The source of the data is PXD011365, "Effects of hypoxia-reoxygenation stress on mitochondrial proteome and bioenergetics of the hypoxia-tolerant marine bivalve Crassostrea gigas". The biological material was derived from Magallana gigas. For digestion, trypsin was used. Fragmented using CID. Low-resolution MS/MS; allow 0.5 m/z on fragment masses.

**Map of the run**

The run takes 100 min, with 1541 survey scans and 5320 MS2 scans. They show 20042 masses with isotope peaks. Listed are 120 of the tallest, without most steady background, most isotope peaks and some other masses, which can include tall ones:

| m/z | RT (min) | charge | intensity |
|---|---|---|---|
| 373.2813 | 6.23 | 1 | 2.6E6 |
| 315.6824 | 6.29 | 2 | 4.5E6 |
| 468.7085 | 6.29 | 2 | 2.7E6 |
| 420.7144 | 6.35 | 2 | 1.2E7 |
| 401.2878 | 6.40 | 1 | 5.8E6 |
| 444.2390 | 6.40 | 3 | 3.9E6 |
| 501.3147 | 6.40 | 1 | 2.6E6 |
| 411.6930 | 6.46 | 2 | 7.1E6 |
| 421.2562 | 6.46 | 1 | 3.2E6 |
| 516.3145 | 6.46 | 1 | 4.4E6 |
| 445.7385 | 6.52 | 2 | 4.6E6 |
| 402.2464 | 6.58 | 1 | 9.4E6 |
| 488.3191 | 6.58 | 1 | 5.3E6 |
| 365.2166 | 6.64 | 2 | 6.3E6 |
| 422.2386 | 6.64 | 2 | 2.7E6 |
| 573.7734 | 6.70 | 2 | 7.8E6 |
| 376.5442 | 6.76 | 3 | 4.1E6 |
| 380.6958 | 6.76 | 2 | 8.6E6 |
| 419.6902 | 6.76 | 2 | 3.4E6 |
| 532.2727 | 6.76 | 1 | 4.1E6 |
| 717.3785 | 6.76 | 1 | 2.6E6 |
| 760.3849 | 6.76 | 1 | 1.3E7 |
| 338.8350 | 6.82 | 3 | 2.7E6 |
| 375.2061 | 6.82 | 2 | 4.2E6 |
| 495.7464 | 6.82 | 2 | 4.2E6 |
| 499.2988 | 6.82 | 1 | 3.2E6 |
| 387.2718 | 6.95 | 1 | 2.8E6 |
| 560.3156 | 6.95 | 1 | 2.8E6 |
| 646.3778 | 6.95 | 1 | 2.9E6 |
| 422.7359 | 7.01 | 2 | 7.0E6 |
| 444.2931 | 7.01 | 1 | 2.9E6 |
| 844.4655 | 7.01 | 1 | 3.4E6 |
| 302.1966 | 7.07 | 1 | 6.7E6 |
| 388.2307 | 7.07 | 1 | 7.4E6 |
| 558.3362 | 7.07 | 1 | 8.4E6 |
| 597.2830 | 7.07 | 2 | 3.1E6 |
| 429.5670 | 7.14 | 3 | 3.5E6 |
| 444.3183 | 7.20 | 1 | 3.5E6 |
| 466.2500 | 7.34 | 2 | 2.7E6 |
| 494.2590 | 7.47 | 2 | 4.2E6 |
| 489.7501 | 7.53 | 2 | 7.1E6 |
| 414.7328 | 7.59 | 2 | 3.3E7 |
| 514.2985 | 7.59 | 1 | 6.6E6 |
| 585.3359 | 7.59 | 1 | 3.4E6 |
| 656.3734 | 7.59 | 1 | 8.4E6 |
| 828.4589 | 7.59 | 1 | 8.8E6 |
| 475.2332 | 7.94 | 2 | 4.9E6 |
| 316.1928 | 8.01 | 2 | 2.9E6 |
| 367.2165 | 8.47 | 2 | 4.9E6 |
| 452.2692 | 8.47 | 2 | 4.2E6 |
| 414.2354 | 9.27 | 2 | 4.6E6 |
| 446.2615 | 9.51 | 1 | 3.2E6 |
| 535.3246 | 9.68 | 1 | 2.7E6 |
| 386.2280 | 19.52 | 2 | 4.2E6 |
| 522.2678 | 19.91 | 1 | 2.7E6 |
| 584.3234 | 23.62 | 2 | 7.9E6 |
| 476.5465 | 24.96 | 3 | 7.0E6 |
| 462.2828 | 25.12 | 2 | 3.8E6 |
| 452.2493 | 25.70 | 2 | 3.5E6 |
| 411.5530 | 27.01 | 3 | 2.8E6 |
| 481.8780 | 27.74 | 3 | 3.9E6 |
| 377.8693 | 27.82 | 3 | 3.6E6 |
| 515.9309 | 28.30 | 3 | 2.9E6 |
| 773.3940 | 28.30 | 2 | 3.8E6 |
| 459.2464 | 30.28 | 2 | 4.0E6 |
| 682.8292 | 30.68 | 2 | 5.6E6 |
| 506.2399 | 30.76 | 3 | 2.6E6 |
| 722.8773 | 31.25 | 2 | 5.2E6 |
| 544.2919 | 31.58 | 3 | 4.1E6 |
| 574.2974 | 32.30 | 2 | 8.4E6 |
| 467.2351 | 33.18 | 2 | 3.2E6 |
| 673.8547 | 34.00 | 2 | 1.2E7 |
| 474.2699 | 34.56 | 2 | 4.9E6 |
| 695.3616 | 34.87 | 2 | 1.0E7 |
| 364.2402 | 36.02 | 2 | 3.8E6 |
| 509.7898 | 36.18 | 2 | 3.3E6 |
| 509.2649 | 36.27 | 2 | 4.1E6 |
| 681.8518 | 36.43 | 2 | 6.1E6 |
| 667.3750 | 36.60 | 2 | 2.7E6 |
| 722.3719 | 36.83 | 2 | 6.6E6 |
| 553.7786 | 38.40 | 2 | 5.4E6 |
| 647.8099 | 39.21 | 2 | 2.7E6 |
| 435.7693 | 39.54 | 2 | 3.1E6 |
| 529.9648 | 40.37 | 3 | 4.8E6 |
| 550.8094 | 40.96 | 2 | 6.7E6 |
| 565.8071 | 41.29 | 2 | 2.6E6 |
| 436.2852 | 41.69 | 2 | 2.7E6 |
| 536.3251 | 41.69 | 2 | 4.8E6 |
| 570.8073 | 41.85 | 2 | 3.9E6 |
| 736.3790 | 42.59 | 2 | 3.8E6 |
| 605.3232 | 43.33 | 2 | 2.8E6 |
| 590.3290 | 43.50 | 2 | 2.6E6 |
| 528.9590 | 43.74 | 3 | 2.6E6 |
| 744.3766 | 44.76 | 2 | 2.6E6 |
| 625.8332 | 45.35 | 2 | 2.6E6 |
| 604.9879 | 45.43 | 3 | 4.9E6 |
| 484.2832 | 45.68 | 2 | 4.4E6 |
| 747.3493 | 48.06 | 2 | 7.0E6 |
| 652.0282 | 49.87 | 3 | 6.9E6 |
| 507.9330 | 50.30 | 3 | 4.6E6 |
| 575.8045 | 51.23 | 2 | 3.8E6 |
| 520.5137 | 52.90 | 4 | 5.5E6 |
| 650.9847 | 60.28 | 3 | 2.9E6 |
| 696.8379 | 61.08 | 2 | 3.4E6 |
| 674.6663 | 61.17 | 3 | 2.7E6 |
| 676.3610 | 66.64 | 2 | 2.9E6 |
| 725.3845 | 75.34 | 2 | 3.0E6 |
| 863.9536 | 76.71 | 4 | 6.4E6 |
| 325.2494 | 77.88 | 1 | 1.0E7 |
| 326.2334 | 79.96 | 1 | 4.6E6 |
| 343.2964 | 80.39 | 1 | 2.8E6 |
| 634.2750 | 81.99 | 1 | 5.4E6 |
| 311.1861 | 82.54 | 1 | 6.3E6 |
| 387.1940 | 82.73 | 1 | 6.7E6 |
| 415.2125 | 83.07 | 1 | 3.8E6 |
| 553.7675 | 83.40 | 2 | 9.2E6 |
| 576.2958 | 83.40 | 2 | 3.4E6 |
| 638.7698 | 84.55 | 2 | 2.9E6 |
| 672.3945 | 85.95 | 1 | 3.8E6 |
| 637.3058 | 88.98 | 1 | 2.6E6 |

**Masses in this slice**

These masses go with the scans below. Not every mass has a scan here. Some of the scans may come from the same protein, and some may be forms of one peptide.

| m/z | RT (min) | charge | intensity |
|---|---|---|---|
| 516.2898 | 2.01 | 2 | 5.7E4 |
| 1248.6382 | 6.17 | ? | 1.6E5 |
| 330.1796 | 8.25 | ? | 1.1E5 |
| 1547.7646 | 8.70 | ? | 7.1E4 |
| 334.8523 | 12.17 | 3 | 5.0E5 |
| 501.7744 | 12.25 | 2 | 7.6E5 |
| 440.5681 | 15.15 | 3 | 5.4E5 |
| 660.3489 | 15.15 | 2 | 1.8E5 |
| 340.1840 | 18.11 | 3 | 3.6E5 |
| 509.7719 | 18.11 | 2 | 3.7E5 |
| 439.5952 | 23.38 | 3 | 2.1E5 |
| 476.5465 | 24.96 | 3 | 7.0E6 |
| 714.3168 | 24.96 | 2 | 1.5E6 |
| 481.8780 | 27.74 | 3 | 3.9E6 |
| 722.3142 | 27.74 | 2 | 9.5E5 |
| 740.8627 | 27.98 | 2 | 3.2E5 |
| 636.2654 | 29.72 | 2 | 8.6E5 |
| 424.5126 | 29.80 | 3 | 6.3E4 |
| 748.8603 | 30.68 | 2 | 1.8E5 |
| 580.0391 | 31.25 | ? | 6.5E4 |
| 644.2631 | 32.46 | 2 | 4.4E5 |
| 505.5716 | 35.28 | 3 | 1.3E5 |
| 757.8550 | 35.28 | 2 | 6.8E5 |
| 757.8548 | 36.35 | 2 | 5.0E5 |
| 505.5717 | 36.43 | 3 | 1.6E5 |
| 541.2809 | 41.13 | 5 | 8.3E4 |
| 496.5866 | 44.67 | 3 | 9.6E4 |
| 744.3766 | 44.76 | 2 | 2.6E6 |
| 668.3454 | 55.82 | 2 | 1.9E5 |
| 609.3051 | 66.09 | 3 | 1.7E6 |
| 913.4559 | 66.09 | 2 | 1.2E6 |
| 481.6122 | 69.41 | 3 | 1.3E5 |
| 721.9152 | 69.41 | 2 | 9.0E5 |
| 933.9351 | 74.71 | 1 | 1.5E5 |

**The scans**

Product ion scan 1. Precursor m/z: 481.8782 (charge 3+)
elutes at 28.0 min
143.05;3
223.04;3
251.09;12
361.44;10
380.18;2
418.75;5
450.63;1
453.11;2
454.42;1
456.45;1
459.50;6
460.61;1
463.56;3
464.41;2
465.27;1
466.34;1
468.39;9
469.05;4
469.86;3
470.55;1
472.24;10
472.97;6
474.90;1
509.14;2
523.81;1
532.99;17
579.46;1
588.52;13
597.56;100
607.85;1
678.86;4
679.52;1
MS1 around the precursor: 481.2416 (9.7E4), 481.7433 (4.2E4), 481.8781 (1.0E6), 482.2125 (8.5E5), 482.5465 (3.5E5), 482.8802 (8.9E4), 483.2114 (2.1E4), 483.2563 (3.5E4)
Ranked matches:
1) SM(diox)EEVDENFRR 0.90
Peak assignments: 361.44 y5^2 | 418.75 y6^2 | 468.39 y7^2 | 532.99 y8^2 | 597.56 y9^2 | 678.86 y10^2 | 251.09 b2 | 380.18 b3 | 588.52 y9-H2O^2 | 223.04 a2

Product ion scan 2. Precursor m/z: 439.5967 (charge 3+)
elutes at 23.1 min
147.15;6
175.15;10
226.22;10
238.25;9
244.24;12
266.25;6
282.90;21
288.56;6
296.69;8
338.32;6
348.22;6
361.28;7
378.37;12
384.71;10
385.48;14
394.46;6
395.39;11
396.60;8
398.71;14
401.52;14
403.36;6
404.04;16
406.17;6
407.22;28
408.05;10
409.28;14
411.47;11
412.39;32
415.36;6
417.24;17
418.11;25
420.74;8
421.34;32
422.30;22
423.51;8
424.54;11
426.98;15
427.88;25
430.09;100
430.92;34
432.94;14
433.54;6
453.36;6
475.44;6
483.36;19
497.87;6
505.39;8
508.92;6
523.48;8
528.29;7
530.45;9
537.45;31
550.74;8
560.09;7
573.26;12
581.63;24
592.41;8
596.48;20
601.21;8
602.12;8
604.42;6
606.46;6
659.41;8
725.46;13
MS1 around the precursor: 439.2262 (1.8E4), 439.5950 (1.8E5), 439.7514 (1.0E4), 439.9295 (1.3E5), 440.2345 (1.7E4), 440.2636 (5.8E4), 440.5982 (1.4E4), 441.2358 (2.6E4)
Ranked matches:
1) HQKVVEIAPAPK 0.99
Peak assignments: 147.15 y1 | 244.24 y2 | 412.39 y4 | 483.36 y5 | 596.48 y6 | 725.46 y7 | 266.25 b2 | 592.41 b5 | 361.28 b6^2 | 418.11 b7^2 | 537.45 b10^2 | 226.22 y2-H2O | 475.44 b4-H2O | 238.25 a2 or b4-H2O^2

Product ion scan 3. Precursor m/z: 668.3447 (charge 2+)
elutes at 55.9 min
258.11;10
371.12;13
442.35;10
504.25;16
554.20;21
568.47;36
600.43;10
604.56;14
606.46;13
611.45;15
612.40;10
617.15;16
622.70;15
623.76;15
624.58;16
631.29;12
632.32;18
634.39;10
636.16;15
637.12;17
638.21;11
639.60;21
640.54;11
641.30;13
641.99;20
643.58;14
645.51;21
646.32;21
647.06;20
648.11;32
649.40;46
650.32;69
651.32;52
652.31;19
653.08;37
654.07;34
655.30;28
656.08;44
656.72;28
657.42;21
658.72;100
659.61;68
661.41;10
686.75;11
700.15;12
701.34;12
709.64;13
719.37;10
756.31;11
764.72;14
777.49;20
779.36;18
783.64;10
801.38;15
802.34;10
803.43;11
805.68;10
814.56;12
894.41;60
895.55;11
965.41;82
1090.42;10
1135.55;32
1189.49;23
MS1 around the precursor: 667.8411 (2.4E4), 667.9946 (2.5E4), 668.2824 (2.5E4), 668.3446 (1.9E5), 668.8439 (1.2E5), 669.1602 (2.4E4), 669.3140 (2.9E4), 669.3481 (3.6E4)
Ranked matches:
1) SLGLADQFEEVK 0.99
Peak assignments: 504.25 y4 | 779.36 y6 | 894.41 y7 | 965.41 y8 | 1135.55 y10 | 568.47 y10^2 | 258.11 b3 | 371.12 b4 | 442.35 b5 | 1090.42 b10 | 1189.49 b11 | 895.55 y7 iso1

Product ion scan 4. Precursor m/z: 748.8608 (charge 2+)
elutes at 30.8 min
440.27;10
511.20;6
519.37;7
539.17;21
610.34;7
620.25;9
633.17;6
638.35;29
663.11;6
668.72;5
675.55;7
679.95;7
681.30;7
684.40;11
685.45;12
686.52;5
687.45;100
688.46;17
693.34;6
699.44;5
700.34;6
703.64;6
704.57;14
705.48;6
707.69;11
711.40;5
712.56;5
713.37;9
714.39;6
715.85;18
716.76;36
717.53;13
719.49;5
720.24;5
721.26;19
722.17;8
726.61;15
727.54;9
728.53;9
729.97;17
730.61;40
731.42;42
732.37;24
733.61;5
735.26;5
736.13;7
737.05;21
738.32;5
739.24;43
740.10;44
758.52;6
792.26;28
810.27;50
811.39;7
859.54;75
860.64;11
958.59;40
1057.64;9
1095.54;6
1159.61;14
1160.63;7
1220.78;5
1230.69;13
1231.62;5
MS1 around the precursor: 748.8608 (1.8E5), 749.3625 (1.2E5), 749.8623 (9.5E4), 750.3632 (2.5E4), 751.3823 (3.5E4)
Ranked matches:
1) M(ox)EM(diox)VVTAPASGTVR 0.90
Peak assignments: 519.37 y5 | 687.45 y7 | 758.52 y8 | 859.54 y9 | 958.59 y10 | 1057.64 y11 | 1220.78 y12 | 675.55 y13^2 | 440.27 b3 | 539.17 b4 | 638.35 b5 | 810.27 b7 | 620.25 b5-H2O | 721.26 b6-H2O | 511.20 a4 | 610.34 a5 | 711.40 a6 | 740.10 parent-H2O^2 | 688.46 y7 iso1 | 722.17 b6-H2O iso1 | 811.39 b7 iso1 | 860.64 y9 iso1

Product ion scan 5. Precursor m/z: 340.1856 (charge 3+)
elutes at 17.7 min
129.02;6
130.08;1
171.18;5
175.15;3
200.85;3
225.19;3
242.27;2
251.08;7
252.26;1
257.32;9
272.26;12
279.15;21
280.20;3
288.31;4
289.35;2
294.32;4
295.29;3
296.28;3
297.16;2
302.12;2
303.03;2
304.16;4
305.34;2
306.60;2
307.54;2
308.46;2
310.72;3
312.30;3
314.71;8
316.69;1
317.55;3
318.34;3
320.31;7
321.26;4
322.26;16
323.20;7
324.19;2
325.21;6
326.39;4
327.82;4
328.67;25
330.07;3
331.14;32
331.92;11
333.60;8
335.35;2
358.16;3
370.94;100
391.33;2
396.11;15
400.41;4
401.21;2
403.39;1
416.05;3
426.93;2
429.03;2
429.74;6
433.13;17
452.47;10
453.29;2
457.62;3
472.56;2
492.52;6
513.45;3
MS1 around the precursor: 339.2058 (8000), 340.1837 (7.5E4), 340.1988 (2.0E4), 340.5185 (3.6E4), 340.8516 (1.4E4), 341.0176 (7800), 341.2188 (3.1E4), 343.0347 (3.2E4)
Ranked matches:
1) DM(diox)AGVLKPR 0.90
Peak assignments: 175.15 y1 | 272.26 y2 | 400.41 y3 | 513.45 y4 | 257.32 y4^2 | 370.94 y7^2 | 452.47 y8^2 | 279.15 b2 | 322.26 a3

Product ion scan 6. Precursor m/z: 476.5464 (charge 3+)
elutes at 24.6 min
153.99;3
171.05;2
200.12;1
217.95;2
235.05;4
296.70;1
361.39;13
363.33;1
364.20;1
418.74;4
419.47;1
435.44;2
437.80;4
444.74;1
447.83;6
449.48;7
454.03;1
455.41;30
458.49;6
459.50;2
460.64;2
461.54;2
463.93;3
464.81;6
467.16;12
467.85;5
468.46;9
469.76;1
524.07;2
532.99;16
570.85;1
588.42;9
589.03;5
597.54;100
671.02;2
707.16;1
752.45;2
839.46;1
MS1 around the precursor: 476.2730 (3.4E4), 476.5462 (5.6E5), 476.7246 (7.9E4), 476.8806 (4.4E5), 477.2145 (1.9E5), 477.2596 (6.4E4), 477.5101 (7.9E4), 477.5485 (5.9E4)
Compared with scan 1, the neutral mass is about 16.00 Da lighter. The peaks in common include that scan's y5^2, y7^2, y8^2 and y9^2. Shifted by that mass: scan 1's b2 to 235.05.
Ranked matches:
1) SM(ox)EEVDENFRR 0.99
Peak assignments: 361.39 y5^2 | 468.46 y7^2 | 532.99 y8^2 | 597.54 y9^2 | 447.83 y10^3 | 235.05 b2 | 588.42 y9-H2O^2 | 467.16 b8-H2O^2 or b8-NH3^2

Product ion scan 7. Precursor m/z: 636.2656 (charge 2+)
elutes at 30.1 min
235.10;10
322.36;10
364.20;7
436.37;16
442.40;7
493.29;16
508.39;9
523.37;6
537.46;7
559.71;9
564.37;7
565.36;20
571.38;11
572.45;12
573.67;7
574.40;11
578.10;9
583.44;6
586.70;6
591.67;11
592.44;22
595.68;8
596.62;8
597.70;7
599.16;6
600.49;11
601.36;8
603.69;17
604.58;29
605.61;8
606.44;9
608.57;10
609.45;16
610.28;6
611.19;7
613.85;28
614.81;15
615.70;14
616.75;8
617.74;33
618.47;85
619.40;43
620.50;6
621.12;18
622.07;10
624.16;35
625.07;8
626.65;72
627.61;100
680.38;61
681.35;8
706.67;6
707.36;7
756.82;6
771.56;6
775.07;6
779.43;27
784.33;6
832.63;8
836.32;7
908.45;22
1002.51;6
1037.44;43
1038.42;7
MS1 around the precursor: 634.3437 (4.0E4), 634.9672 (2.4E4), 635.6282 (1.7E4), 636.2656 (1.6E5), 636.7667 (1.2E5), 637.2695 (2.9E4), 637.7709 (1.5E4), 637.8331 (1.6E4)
Ranked matches:
1) SM(ox)EEVDENFR 0.99
Peak assignments: 322.36 y2 | 436.37 y3 | 565.36 y4 | 680.38 y5 | 779.43 y6 | 908.45 y7 | 1037.44 y8 | 235.10 b2 | 364.20 b3 | 493.29 b4 | 592.44 b5 | 707.36 b6 | 836.32 b7 | 564.37 a5 | 627.61 parent-H2O^2 | 681.35 y5 iso1 | 1038.42 y8 iso1

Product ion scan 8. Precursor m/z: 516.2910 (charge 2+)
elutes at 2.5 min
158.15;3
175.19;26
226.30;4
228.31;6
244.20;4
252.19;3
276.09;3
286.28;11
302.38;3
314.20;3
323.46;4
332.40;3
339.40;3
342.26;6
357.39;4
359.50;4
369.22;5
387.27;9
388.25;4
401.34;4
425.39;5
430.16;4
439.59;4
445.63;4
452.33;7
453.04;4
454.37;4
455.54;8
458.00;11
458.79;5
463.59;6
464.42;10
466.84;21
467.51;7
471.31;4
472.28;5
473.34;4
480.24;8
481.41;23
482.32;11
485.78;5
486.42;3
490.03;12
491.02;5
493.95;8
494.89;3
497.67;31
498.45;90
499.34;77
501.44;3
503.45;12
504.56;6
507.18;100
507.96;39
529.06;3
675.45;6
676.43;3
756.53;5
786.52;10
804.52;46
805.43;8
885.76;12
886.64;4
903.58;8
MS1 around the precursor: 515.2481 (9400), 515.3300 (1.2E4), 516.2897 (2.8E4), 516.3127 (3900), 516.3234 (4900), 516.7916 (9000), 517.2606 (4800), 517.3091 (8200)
Ranked matches:
1) VKEGDKVEK 0.99
Peak assignments: 503.45 y4 | 675.45 y6 | 804.52 y7 | 466.84 y8^2 | 228.31 b2 | 756.53 b7 | 885.76 b8 | 486.42 y4-NH3 | 786.52 y7-H2O | 458.00 y8-H2O^2 | 339.40 b3-H2O | 507.18 parent-H2O^2 | 676.43 y6 iso1 | 805.43 y7 iso1 | 886.64 b8 iso1

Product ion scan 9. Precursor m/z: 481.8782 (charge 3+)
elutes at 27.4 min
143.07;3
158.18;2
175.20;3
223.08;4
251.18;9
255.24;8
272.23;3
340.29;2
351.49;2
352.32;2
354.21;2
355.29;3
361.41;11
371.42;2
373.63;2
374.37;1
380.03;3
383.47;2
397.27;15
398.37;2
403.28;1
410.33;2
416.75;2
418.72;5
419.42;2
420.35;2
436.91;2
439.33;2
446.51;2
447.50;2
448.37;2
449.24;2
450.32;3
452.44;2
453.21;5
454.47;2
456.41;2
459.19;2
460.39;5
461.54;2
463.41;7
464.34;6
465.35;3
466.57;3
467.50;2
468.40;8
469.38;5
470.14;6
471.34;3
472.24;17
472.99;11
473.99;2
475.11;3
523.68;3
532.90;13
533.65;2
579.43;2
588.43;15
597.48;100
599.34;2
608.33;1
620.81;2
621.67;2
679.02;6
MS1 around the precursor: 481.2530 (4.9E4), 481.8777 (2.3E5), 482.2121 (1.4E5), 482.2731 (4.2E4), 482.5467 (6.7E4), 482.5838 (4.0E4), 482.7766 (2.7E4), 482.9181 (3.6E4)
The same precursor as scan 1. Recurring here: scan 1's b2, b3, y5^2, y6^2, y7^2, y8^2, y9^2 and y10^2.
Ranked matches:
1) SM(diox)EEVDENFRR 0.90
Peak assignments: 175.20 y1 | 361.41 y5^2 | 418.72 y6^2 | 468.40 y7^2 | 532.90 y8^2 | 597.48 y9^2 | 679.02 y10^2 | 251.18 b2 | 380.03 b3 | 255.24 b4^2 | 588.43 y9-H2O^2 | 223.08 a2

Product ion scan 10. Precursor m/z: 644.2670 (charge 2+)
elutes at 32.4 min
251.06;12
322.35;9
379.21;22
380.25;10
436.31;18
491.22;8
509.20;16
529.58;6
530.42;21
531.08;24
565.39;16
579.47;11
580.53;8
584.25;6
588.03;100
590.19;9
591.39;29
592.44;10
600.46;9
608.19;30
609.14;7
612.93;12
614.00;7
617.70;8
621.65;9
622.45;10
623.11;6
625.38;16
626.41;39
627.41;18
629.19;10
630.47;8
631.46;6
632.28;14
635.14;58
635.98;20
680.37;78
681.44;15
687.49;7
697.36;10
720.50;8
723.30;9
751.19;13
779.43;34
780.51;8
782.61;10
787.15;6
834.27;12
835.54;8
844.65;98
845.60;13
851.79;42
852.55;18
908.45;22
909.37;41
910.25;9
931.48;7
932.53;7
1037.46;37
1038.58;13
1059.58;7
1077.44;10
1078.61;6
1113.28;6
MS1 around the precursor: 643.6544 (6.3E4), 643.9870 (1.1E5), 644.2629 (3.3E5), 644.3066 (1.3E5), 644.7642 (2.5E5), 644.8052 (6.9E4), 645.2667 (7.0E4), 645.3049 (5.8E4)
Relative to scan 7, the neutral mass is about 16.00 Da heavier. The peaks in common include scan 7's y2, y3, y4, y5, y6, y7 and y8. Moved by the same mass: that scan's b2 to 251.06, b4 to 509.20, b5 to 608.19, b6 to 723.30.
Ranked matches:
1) SM(diox)EEVDENFR 0.90
Peak assignments: 322.35 y2 | 436.31 y3 | 565.39 y4 | 680.37 y5 | 779.43 y6 | 908.45 y7 | 1037.46 y8 | 251.06 b2 | 509.20 b4 | 608.19 b5 | 723.30 b6 | 491.22 b4-H2O | 590.19 b5-H2O | 834.27 b7-H2O | 635.14 parent-H2O^2 | 609.14 b5 iso1 | 681.44 y5 iso1 | 780.51 y6 iso1 | 1038.58 y8 iso1

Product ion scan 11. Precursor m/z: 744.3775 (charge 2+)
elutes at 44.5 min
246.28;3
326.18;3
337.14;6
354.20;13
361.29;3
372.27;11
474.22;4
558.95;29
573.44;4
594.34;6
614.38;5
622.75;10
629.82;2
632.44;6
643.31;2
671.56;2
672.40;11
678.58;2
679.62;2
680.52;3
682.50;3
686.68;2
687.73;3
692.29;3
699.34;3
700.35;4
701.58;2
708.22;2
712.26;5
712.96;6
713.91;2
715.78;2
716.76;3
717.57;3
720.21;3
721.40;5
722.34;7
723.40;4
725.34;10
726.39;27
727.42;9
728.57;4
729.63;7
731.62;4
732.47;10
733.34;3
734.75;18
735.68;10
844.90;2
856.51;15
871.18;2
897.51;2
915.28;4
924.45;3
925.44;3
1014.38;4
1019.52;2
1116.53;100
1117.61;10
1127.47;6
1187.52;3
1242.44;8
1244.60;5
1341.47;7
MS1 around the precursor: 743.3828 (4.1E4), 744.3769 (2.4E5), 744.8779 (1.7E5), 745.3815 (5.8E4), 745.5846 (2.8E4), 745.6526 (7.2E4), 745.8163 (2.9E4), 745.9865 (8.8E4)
Ranked matches:
1) GSVGAPM(diox)PGEVIDVK 0.90
Peak assignments: 246.28 y2 | 361.29 y3 | 474.22 y4 | 573.44 y5 | 856.51 y8 | 1019.52 y9 | 1116.53 y10 | 558.95 y10^2 | 1187.52 y11 | 594.34 y11^2 | 1244.60 y12 | 622.75 y12^2 | 672.40 y13^2 | 372.27 b5 | 632.44 b7 | 915.28 b10 | 1014.38 b11 | 1127.47 b12 | 1242.44 b13 | 1341.47 b14 | 354.20 b5-H2O | 897.51 b10-H2O | 1117.61 y10 iso1

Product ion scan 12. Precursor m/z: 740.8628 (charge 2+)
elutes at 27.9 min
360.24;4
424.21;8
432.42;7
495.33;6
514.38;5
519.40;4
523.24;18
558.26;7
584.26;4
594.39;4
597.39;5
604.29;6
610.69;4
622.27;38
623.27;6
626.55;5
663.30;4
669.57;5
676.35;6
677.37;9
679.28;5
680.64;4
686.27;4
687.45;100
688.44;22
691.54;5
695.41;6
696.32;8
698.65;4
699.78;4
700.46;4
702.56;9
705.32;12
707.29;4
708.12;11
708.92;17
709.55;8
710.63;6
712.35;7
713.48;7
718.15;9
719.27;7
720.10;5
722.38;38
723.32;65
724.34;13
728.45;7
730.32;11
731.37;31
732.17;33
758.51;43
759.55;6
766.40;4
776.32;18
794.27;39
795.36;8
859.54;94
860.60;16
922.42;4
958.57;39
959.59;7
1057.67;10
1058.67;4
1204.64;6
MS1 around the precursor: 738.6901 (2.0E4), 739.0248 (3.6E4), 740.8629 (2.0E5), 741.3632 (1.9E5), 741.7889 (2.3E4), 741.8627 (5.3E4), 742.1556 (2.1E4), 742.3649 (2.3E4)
Against scan 4, this peptide measures about 16.00 Da lighter. Recurring here: that scan's y5, y7, y8, y9, y10 and y11. Moved by the same mass: scan 4's b3 to 424.21, b4 to 523.24, b5 to 622.27, b7 to 794.27, y12 to 1204.64.
Ranked matches:
1) M(ox)EM(ox)VVTAPASGTVR 0.99
Peak assignments: 432.42 y4 | 519.40 y5 | 687.45 y7 | 758.51 y8 | 859.54 y9 | 958.57 y10 | 1057.67 y11 | 1204.64 y12 | 424.21 b3 | 523.24 b4 | 622.27 b5 | 723.32 b6 | 794.27 b7 | 604.29 b5-H2O | 705.32 b6-H2O | 776.32 b7-H2O | 495.33 a4 | 695.41 a6 | 766.40 a7 | 732.17 parent-H2O^2 | 623.27 b5 iso1 | 688.44 y7 iso1 | 724.34 b6 iso1 | 759.55 y8 iso1 | 795.36 b7 iso1 | 860.60 y9 iso1 | 959.59 y10 iso1 | 1058.67 y11 iso1

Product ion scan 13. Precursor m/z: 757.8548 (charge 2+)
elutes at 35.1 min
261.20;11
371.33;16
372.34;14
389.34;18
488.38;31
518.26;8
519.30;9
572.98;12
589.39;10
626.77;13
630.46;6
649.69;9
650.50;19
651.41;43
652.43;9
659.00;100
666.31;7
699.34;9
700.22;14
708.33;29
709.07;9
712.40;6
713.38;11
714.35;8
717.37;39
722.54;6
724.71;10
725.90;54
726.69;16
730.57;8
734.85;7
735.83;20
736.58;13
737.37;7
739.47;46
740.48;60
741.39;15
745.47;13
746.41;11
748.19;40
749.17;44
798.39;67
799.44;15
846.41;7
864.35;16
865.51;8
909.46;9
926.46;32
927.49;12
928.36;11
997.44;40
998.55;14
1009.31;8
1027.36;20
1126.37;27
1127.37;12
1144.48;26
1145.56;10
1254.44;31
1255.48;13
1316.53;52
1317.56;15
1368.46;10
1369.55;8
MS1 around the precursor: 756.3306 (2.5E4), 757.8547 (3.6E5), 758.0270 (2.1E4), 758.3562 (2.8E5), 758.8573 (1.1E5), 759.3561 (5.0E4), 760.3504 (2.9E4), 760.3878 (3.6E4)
Ranked matches:
1) VVGDM(ox)AQFM(diox)VQNK 0.90
Peak assignments: 261.20 y2 | 389.34 y3 | 488.38 y4 | 651.41 y5 | 798.39 y6 | 926.46 y7 | 997.44 y8 | 1144.48 y9 | 572.98 y9^2 | 630.46 y10^2 | 1316.53 y11 | 659.00 y11^2 | 708.33 y12^2 | 371.33 b4 | 518.26 b5 | 589.39 b6 | 717.37 b7 | 864.35 b8 | 1027.36 b9 | 1126.37 b10 | 1254.44 b11 | 1368.46 b12 | 909.46 y7-NH3 | 699.34 b7-H2O | 700.22 b7-NH3 | 846.41 b8-H2O | 1009.31 b9-H2O | 749.17 parent-H2O^2 | 652.43 y5 iso1 | 799.44 y6 iso1 | 865.51 b8 iso1 | 927.49 y7 iso1 | 998.55 y8 iso1 | 1127.37 b10 iso1 | 1145.56 y9 iso1 | 1255.48 b11 iso1 | 1317.56 y11 iso1 | 1369.55 b12 iso1

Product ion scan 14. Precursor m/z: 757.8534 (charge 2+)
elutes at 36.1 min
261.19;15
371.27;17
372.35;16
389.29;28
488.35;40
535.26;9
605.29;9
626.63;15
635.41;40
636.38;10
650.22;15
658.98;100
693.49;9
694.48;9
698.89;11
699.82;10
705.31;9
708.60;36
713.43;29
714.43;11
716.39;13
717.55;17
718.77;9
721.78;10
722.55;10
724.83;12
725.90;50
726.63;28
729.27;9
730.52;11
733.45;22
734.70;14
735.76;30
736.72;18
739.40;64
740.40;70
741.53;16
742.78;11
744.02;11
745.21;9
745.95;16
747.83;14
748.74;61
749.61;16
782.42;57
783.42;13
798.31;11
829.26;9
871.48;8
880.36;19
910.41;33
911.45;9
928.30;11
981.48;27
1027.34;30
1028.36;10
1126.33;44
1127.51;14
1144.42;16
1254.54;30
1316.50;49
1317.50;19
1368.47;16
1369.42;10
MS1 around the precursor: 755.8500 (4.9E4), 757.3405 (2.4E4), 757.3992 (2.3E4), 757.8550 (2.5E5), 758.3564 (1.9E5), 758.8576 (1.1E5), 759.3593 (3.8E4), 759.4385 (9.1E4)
The same precursor as scan 13. A modification may sit on another residue here, which would move the fragments between the two sites. Shared peaks include that scan's b12, y2, y3, y4, y9, y11, y11^2 and y12^2.
Ranked matches:
1) VVGDM(diox)AQFM(ox)VQNK 0.90
Peak assignments: 261.19 y2 | 389.29 y3 | 488.35 y4 | 635.41 y5 | 782.42 y6 | 910.41 y7 | 981.48 y8 | 1144.42 y9 | 1316.50 y11 | 658.98 y11^2 | 708.60 y12^2 | 371.27 b4 | 605.29 b6 | 733.45 b7 | 880.36 b8 | 1027.34 b9 | 1126.33 b10 | 1254.54 b11 | 1368.47 b12 | 748.74 parent-H2O^2 | 636.38 y5 iso1 | 783.42 y6 iso1 | 911.45 y7 iso1 | 1028.36 b9 iso1 | 1127.51 b10 iso1 | 1317.50 y11 iso1 | 1369.42 b12 iso1

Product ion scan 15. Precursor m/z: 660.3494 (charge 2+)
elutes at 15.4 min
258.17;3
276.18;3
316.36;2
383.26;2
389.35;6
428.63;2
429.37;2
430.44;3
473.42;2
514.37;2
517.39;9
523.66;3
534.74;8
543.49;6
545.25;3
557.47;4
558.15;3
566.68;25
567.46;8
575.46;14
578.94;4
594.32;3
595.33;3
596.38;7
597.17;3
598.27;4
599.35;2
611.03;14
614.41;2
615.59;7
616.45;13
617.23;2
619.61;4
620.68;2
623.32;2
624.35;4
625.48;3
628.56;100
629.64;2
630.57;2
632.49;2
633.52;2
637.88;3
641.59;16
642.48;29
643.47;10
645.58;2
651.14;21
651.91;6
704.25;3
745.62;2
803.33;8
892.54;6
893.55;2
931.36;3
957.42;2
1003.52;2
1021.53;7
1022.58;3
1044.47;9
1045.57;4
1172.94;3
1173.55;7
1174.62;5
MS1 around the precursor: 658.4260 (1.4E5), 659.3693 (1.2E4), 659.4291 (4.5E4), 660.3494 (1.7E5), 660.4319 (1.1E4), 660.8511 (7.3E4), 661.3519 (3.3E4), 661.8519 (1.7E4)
Ranked matches:
1) VAQEM(ox)EVKIEK 0.99
Peak assignments: 276.18 y2 | 389.35 y3 | 517.39 y4 | 616.45 y5 | 745.62 y6 | 892.54 y7 | 1021.53 y8 | 611.03 y10^2 | 704.25 b6 | 803.33 b7 | 931.36 b8 | 1044.47 b9 | 1173.55 b10 | 258.17 y2-H2O | 1003.52 y8-H2O | 558.15 b5-NH3 | 575.46 y9^2 or b5 | 651.14 parent-H2O^2 | 893.55 y7 iso1 | 1022.58 y8 iso1 | 1045.57 b9 iso1 | 1174.62 b10 iso1

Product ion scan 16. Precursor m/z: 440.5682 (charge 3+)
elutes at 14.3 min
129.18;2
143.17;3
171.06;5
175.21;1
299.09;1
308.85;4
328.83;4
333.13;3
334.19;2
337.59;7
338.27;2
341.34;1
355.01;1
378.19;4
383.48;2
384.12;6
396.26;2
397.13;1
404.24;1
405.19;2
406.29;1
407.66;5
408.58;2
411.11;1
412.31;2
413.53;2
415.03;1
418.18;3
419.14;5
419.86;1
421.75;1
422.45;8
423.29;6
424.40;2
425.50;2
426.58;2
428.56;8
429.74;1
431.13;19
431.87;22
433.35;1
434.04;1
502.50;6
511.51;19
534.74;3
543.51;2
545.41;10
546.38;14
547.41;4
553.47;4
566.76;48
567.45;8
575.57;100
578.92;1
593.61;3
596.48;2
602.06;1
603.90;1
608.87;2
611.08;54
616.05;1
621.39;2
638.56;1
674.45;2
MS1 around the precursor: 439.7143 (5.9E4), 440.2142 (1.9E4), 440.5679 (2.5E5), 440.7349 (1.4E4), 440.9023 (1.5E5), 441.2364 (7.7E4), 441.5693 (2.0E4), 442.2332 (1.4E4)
Ranked matches:
1) VAQEM(ox)EVKIEK 0.80
Peak assignments: 308.85 y5^2 | 511.51 y8^2 | 611.08 y10^2 | 428.56 b4 | 566.76 y9-H2O^2 | 575.57 y9^2 or b5 | 429.74 b4 iso1

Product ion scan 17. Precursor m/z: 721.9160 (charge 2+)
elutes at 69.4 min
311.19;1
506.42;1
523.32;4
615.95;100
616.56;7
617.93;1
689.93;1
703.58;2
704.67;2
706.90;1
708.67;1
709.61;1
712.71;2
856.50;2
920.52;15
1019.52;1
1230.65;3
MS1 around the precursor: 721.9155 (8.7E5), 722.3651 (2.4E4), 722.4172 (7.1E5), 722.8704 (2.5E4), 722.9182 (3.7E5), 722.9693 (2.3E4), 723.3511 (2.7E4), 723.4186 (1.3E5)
Ranked matches:
1) LVPNVPFQM(ox)LLR 0.90
Peak assignments: 920.52 y7 | 1230.65 y10 | 615.95 y10^2 | 523.32 b5

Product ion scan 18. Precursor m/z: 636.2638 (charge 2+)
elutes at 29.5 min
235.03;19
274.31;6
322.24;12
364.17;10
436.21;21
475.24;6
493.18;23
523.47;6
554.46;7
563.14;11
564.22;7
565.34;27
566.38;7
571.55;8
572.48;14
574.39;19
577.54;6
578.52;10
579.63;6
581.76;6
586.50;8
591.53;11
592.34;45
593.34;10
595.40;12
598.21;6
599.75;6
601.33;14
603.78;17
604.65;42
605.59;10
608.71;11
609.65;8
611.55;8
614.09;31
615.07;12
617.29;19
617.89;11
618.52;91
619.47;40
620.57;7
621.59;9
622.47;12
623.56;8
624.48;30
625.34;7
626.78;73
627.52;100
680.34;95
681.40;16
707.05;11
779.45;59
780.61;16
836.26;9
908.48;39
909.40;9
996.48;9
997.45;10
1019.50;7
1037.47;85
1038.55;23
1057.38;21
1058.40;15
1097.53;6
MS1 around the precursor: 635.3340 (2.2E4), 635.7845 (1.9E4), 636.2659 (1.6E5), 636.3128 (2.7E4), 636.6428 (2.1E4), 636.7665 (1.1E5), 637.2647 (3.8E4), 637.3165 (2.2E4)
The same precursor as scan 7. Recurring here: scan 7's b7, y2, y3, y4, y5, y6, y7 and y8.
Ranked matches:
1) SM(ox)EEVDENFR 0.99
Peak assignments: 322.24 y2 | 436.21 y3 | 565.34 y4 | 680.34 y5 | 779.45 y6 | 908.48 y7 | 1037.47 y8 | 235.03 b2 | 364.17 b3 | 493.18 b4 | 592.34 b5 | 836.26 b7 | 1097.53 b9 | 1019.50 y8-H2O | 475.24 b4-H2O | 627.52 parent-H2O^2 | 566.38 y4 iso1 | 593.34 b5 iso1 | 681.40 y5 iso1 | 780.61 y6 iso1 | 909.40 y7 iso1 | 1038.55 y8 iso1

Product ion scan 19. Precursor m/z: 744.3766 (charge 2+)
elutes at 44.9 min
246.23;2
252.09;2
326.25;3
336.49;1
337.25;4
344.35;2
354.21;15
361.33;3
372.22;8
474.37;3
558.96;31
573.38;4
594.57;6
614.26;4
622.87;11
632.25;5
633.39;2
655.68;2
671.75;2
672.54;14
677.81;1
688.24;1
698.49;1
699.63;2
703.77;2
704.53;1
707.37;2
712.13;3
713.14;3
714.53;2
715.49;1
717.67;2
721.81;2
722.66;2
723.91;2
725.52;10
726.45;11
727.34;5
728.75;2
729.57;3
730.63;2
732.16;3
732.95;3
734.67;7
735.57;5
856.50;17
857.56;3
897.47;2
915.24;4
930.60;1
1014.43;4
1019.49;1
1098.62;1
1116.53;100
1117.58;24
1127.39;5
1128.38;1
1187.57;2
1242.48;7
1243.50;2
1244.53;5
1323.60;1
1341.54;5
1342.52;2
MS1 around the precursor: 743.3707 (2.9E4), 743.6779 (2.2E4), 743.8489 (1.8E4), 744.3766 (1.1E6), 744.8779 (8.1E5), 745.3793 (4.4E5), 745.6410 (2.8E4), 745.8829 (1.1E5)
Same precursor as scan 11 and at about the same time. The peaks in common include scan 11's y8, y10, y10^2, y11, y11^2, y12, y12^2 and y13^2.
Ranked matches:
1) GSVGAPM(diox)PGEVIDVK 0.90
Peak assignments: 246.23 y2 | 361.33 y3 | 474.37 y4 | 573.38 y5 | 856.50 y8 | 1116.53 y10 | 558.96 y10^2 | 1187.57 y11 | 594.57 y11^2 | 1244.53 y12 | 622.87 y12^2 | 672.54 y13^2 | 372.22 b5 | 632.25 b7 | 915.24 b10 | 1014.43 b11 | 1127.39 b12 | 1242.48 b13 | 1341.54 b14 | 354.21 b5-H2O | 614.26 b7-H2O | 633.39 b7 iso1 | 857.56 y8 iso1 | 1117.58 y10 iso1 | 1128.38 b12 iso1 | 1243.50 b13 iso1 | 1342.52 b14 iso1

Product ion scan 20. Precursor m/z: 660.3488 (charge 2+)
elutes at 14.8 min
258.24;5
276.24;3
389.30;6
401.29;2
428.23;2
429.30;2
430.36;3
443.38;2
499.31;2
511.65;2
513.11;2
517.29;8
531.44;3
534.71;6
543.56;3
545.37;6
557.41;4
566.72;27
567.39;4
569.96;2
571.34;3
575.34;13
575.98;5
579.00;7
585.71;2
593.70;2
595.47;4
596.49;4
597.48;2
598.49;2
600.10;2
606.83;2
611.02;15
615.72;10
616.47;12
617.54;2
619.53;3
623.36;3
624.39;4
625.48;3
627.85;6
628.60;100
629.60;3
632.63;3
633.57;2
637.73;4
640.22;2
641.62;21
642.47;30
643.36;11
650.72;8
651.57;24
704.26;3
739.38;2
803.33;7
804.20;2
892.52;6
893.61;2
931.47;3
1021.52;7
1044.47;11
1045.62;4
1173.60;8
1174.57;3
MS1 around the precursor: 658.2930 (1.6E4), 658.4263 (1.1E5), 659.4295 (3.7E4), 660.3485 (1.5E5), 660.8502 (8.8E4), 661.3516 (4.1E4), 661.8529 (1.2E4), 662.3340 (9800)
The same precursor as scan 15. Recurring here: scan 15's b10, y2, y3, y4, y5, y7, y8 and y10^2.
Ranked matches:
1) VAQEM(ox)EVKIEK 0.99
Peak assignments: 276.24 y2 | 389.30 y3 | 517.29 y4 | 616.47 y5 | 892.52 y7 | 1021.52 y8 | 611.02 y10^2 | 428.23 b4 | 704.26 b6 | 803.33 b7 | 931.47 b8 | 1044.47 b9 | 1173.60 b10 | 258.24 y2-H2O | 499.31 y4-H2O | 598.49 y5-H2O | 575.34 b5 or y9^2 | 651.57 parent-H2O^2 | 617.54 y5 iso1 | 804.20 b7 iso1 | 893.61 y7 iso1 | 1045.62 b9 iso1 | 1174.57 b10 iso1

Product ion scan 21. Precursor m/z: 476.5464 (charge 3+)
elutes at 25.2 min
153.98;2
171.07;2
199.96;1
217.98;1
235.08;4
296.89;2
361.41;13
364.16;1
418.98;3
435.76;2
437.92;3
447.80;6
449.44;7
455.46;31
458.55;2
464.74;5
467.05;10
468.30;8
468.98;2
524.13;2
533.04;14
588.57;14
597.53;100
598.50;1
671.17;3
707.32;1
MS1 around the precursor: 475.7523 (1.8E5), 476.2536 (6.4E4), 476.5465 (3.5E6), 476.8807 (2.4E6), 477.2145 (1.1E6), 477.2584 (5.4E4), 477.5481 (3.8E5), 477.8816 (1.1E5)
Same precursor as scan 6. The peaks in common include scan 6's b2, y5^2, y7^2, y8^2, y9^2 and y10^3.
Ranked matches:
1) SM(ox)EEVDENFRR 0.99
Peak assignments: 361.41 y5^2 | 468.30 y7^2 | 533.04 y8^2 | 597.53 y9^2 | 671.17 y10^2 | 447.80 y10^3 | 235.08 b2 | 707.32 b6 | 588.57 y9-H2O^2

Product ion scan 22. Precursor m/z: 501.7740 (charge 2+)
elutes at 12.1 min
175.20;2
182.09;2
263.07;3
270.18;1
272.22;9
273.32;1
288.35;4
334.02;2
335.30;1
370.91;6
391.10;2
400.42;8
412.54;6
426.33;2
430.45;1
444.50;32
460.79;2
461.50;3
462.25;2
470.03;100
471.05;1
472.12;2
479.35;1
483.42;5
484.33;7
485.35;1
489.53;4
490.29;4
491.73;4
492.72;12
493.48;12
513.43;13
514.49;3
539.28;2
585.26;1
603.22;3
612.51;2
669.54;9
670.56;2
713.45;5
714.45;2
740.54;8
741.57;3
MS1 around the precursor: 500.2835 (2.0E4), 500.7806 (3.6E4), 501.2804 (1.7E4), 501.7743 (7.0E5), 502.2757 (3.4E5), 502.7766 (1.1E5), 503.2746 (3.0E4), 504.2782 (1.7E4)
Relative to scan 5, this peptide measures about 16.00 Da lighter. The peaks in common include scan 5's y1, y2, y3, y4 and y7^2. Shifted by that mass, divided by the ion's charge: scan 5's b2 to 263.07, y8^2 to 444.50.
Ranked matches:
1) DM(ox)AGVLKPR 0.99
Peak assignments: 175.20 y1 | 272.22 y2 | 400.42 y3 | 513.43 y4 | 612.51 y5 | 669.54 y6 | 740.54 y7 | 370.91 y7^2 | 444.50 y8^2 | 263.07 b2 | 391.10 b4 | 490.29 b5 | 603.22 b6 | 713.45 b7-H2O | 492.72 parent-H2O^2 | 514.49 y4 iso1 | 670.56 y6 iso1 | 741.57 y7 iso1

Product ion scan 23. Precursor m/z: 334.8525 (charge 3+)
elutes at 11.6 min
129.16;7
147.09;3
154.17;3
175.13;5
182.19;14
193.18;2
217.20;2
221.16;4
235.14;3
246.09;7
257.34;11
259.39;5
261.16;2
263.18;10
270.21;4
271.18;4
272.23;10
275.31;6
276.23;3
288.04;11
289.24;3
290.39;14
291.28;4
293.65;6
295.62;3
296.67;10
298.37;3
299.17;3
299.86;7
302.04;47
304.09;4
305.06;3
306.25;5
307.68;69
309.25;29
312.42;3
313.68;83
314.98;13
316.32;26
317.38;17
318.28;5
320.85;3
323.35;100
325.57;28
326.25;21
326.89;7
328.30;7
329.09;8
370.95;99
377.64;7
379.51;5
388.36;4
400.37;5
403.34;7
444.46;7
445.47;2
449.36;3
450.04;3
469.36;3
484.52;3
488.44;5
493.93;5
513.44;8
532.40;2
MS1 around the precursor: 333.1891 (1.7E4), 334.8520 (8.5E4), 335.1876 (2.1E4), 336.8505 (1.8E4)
The same neutral mass as scan 22, at another charge and at about the same time. Shared peaks include that scan's b2, y1, y2, y3, y4 and y7^2.
Ranked matches:
1) DM(ox)AGVLKPR 0.98
Peak assignments: 175.13 y1 | 272.23 y2 | 400.37 y3 | 513.44 y4 | 257.34 y4^2 | 370.95 y7^2 | 296.67 y8^3 | 263.18 b2 | 302.04 b6^2 | 316.32 b3-H2O

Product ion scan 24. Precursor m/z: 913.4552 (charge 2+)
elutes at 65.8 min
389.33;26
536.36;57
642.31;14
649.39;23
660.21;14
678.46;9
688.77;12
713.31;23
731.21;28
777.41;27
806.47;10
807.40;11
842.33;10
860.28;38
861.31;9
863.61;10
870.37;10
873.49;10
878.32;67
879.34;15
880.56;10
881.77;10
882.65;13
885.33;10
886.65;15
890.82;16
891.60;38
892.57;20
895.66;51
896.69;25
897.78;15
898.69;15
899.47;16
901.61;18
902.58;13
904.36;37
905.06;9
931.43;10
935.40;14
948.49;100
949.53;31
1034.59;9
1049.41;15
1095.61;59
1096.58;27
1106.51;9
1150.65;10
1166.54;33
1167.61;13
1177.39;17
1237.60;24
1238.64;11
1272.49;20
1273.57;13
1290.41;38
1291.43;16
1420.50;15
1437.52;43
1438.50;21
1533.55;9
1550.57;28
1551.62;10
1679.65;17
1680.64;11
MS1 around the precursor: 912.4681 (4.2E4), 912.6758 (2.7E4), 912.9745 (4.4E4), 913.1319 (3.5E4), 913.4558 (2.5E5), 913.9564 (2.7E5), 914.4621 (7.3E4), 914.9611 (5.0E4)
Ranked matches:
1) ATSEAEAAFGNGALFLEK 0.99
Peak assignments: 389.33 y3 | 536.36 y4 | 649.39 y5 | 777.41 y7 | 891.60 y8 | 948.49 y9 | 1095.61 y10 | 1166.54 y11 | 1237.60 y12 | 660.21 b7 | 731.21 b8 | 878.32 b9 | 935.40 b10 | 1049.41 b11 | 1106.51 b12 | 1177.39 b13 | 1290.41 b14 | 1550.57 b16 | 1679.65 b17 | 873.49 y8-H2O | 931.43 y9-NH3 | 642.31 b7-H2O | 713.31 b8-H2O | 860.28 b9-H2O | 1272.49 b14-H2O | 1420.50 b15-NH3 | 1533.55 b16-NH3 | 1437.52 y14 or b15 | 904.36 parent-H2O^2 | 861.31 b9-H2O iso1 | 879.34 b9 iso1 | 892.57 y8 iso1 | 949.53 y9 iso1 | 1096.58 y10 iso1 | 1167.61 y11 iso1 | 1238.64 y12 iso1 | 1291.43 b14 iso1 | 1551.62 b16 iso1 | 1680.64 b17 iso1

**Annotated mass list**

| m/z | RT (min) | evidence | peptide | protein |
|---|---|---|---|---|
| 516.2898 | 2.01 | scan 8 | VKEGDKVEK | Pyruvate carboxylase (A0A8W8HSZ2) |
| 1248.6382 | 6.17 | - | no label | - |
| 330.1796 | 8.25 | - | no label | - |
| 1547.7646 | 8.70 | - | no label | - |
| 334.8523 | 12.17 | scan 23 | DM(ox)AGVLKPR | Pyruvate carboxylase (A0A8W8HSZ2) |
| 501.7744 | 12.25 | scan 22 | DM(ox)AGVLKPR | Pyruvate carboxylase (A0A8W8HSZ2) |
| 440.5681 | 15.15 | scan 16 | VAQEM(ox)EVKIEK (uncertain) | Pyruvate carboxylase (A0A8W8HSZ2), if the peptide is right |
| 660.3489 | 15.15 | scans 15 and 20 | VAQEM(ox)EVKIEK | Pyruvate carboxylase (A0A8W8HSZ2) |
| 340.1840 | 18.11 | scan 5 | DM(diox)AGVLKPR | Pyruvate carboxylase (A0A8W8HSZ2) |
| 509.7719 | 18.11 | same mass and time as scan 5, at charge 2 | DM(diox)AGVLKPR | Pyruvate carboxylase (A0A8W8HSZ2) |
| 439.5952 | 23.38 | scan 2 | HQKVVEIAPAPK | Pyruvate carboxylase (A0A8W8HSZ2) |
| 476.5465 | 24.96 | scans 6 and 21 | SM(ox)EEVDENFRR | Pyruvate carboxylase (A0A8W8HSZ2) |
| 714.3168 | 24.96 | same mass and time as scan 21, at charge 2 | SM(ox)EEVDENFRR | Pyruvate carboxylase (A0A8W8HSZ2) |
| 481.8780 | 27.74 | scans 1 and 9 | SM(diox)EEVDENFRR | Pyruvate carboxylase (A0A8W8HSZ2) |
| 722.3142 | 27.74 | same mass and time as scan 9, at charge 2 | SM(diox)EEVDENFRR | Pyruvate carboxylase (A0A8W8HSZ2) |
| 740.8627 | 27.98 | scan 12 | M(ox)EM(ox)VVTAPASGTVR | Pyruvate carboxylase (A0A8W8HSZ2) |
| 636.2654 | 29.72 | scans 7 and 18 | SM(ox)EEVDENFR | Pyruvate carboxylase (A0A8W8HSZ2) |
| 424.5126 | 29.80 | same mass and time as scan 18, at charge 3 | SM(ox)EEVDENFR | Pyruvate carboxylase (A0A8W8HSZ2) |
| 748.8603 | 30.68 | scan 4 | M(ox)EM(diox)VVTAPASGTVR | Pyruvate carboxylase (A0A8W8HSZ2) |
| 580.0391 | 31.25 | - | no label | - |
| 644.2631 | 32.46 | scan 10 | SM(diox)EEVDENFR | Pyruvate carboxylase (A0A8W8HSZ2) |
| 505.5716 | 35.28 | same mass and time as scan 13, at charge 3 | VVGDM(ox)AQFM(diox)VQNK | Pyruvate carboxylase (A0A8W8HSZ2) |
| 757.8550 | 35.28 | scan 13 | VVGDM(ox)AQFM(diox)VQNK | Pyruvate carboxylase (A0A8W8HSZ2) |
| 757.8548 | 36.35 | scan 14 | VVGDM(diox)AQFM(ox)VQNK | Pyruvate carboxylase (A0A8W8HSZ2) |
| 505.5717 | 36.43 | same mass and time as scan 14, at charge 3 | VVGDM(diox)AQFM(ox)VQNK | Pyruvate carboxylase (A0A8W8HSZ2) |
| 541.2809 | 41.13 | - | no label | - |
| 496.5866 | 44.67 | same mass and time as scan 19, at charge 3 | GSVGAPM(diox)PGEVIDVK | Pyruvate carboxylase (A0A8W8HSZ2) |
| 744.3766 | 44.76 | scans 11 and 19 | GSVGAPM(diox)PGEVIDVK | Pyruvate carboxylase (A0A8W8HSZ2) |
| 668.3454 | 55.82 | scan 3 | SLGLADQFEEVK | Pyruvate carboxylase (A0A8W8HSZ2) |
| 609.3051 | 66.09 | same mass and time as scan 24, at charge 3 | ATSEAEAAFGNGALFLEK | Pyruvate carboxylase (A0A8W8HSZ2) |
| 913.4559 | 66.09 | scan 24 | ATSEAEAAFGNGALFLEK | Pyruvate carboxylase (A0A8W8HSZ2) |
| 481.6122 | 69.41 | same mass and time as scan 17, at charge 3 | LVPNVPFQM(ox)LLR | a variant or close relative of Pyruvate carboxylase (A0A8W8HSZ2) |
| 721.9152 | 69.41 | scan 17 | LVPNVPFQM(ox)LLR | a variant or close relative of Pyruvate carboxylase (A0A8W8HSZ2) |
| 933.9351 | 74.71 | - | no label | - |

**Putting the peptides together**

- Scans 1, 2, 3, 4, 5, 6, 7, 8, 9, 10, 11, 12, 13, 14, 15, 17, 18, 19, 20, 21, 22, 23 and 24: 12 peptides of Pyruvate carboxylase (A0A8W8HSZ2, Magallana gigas) or of its close relatives. Scan 16 may belong here too.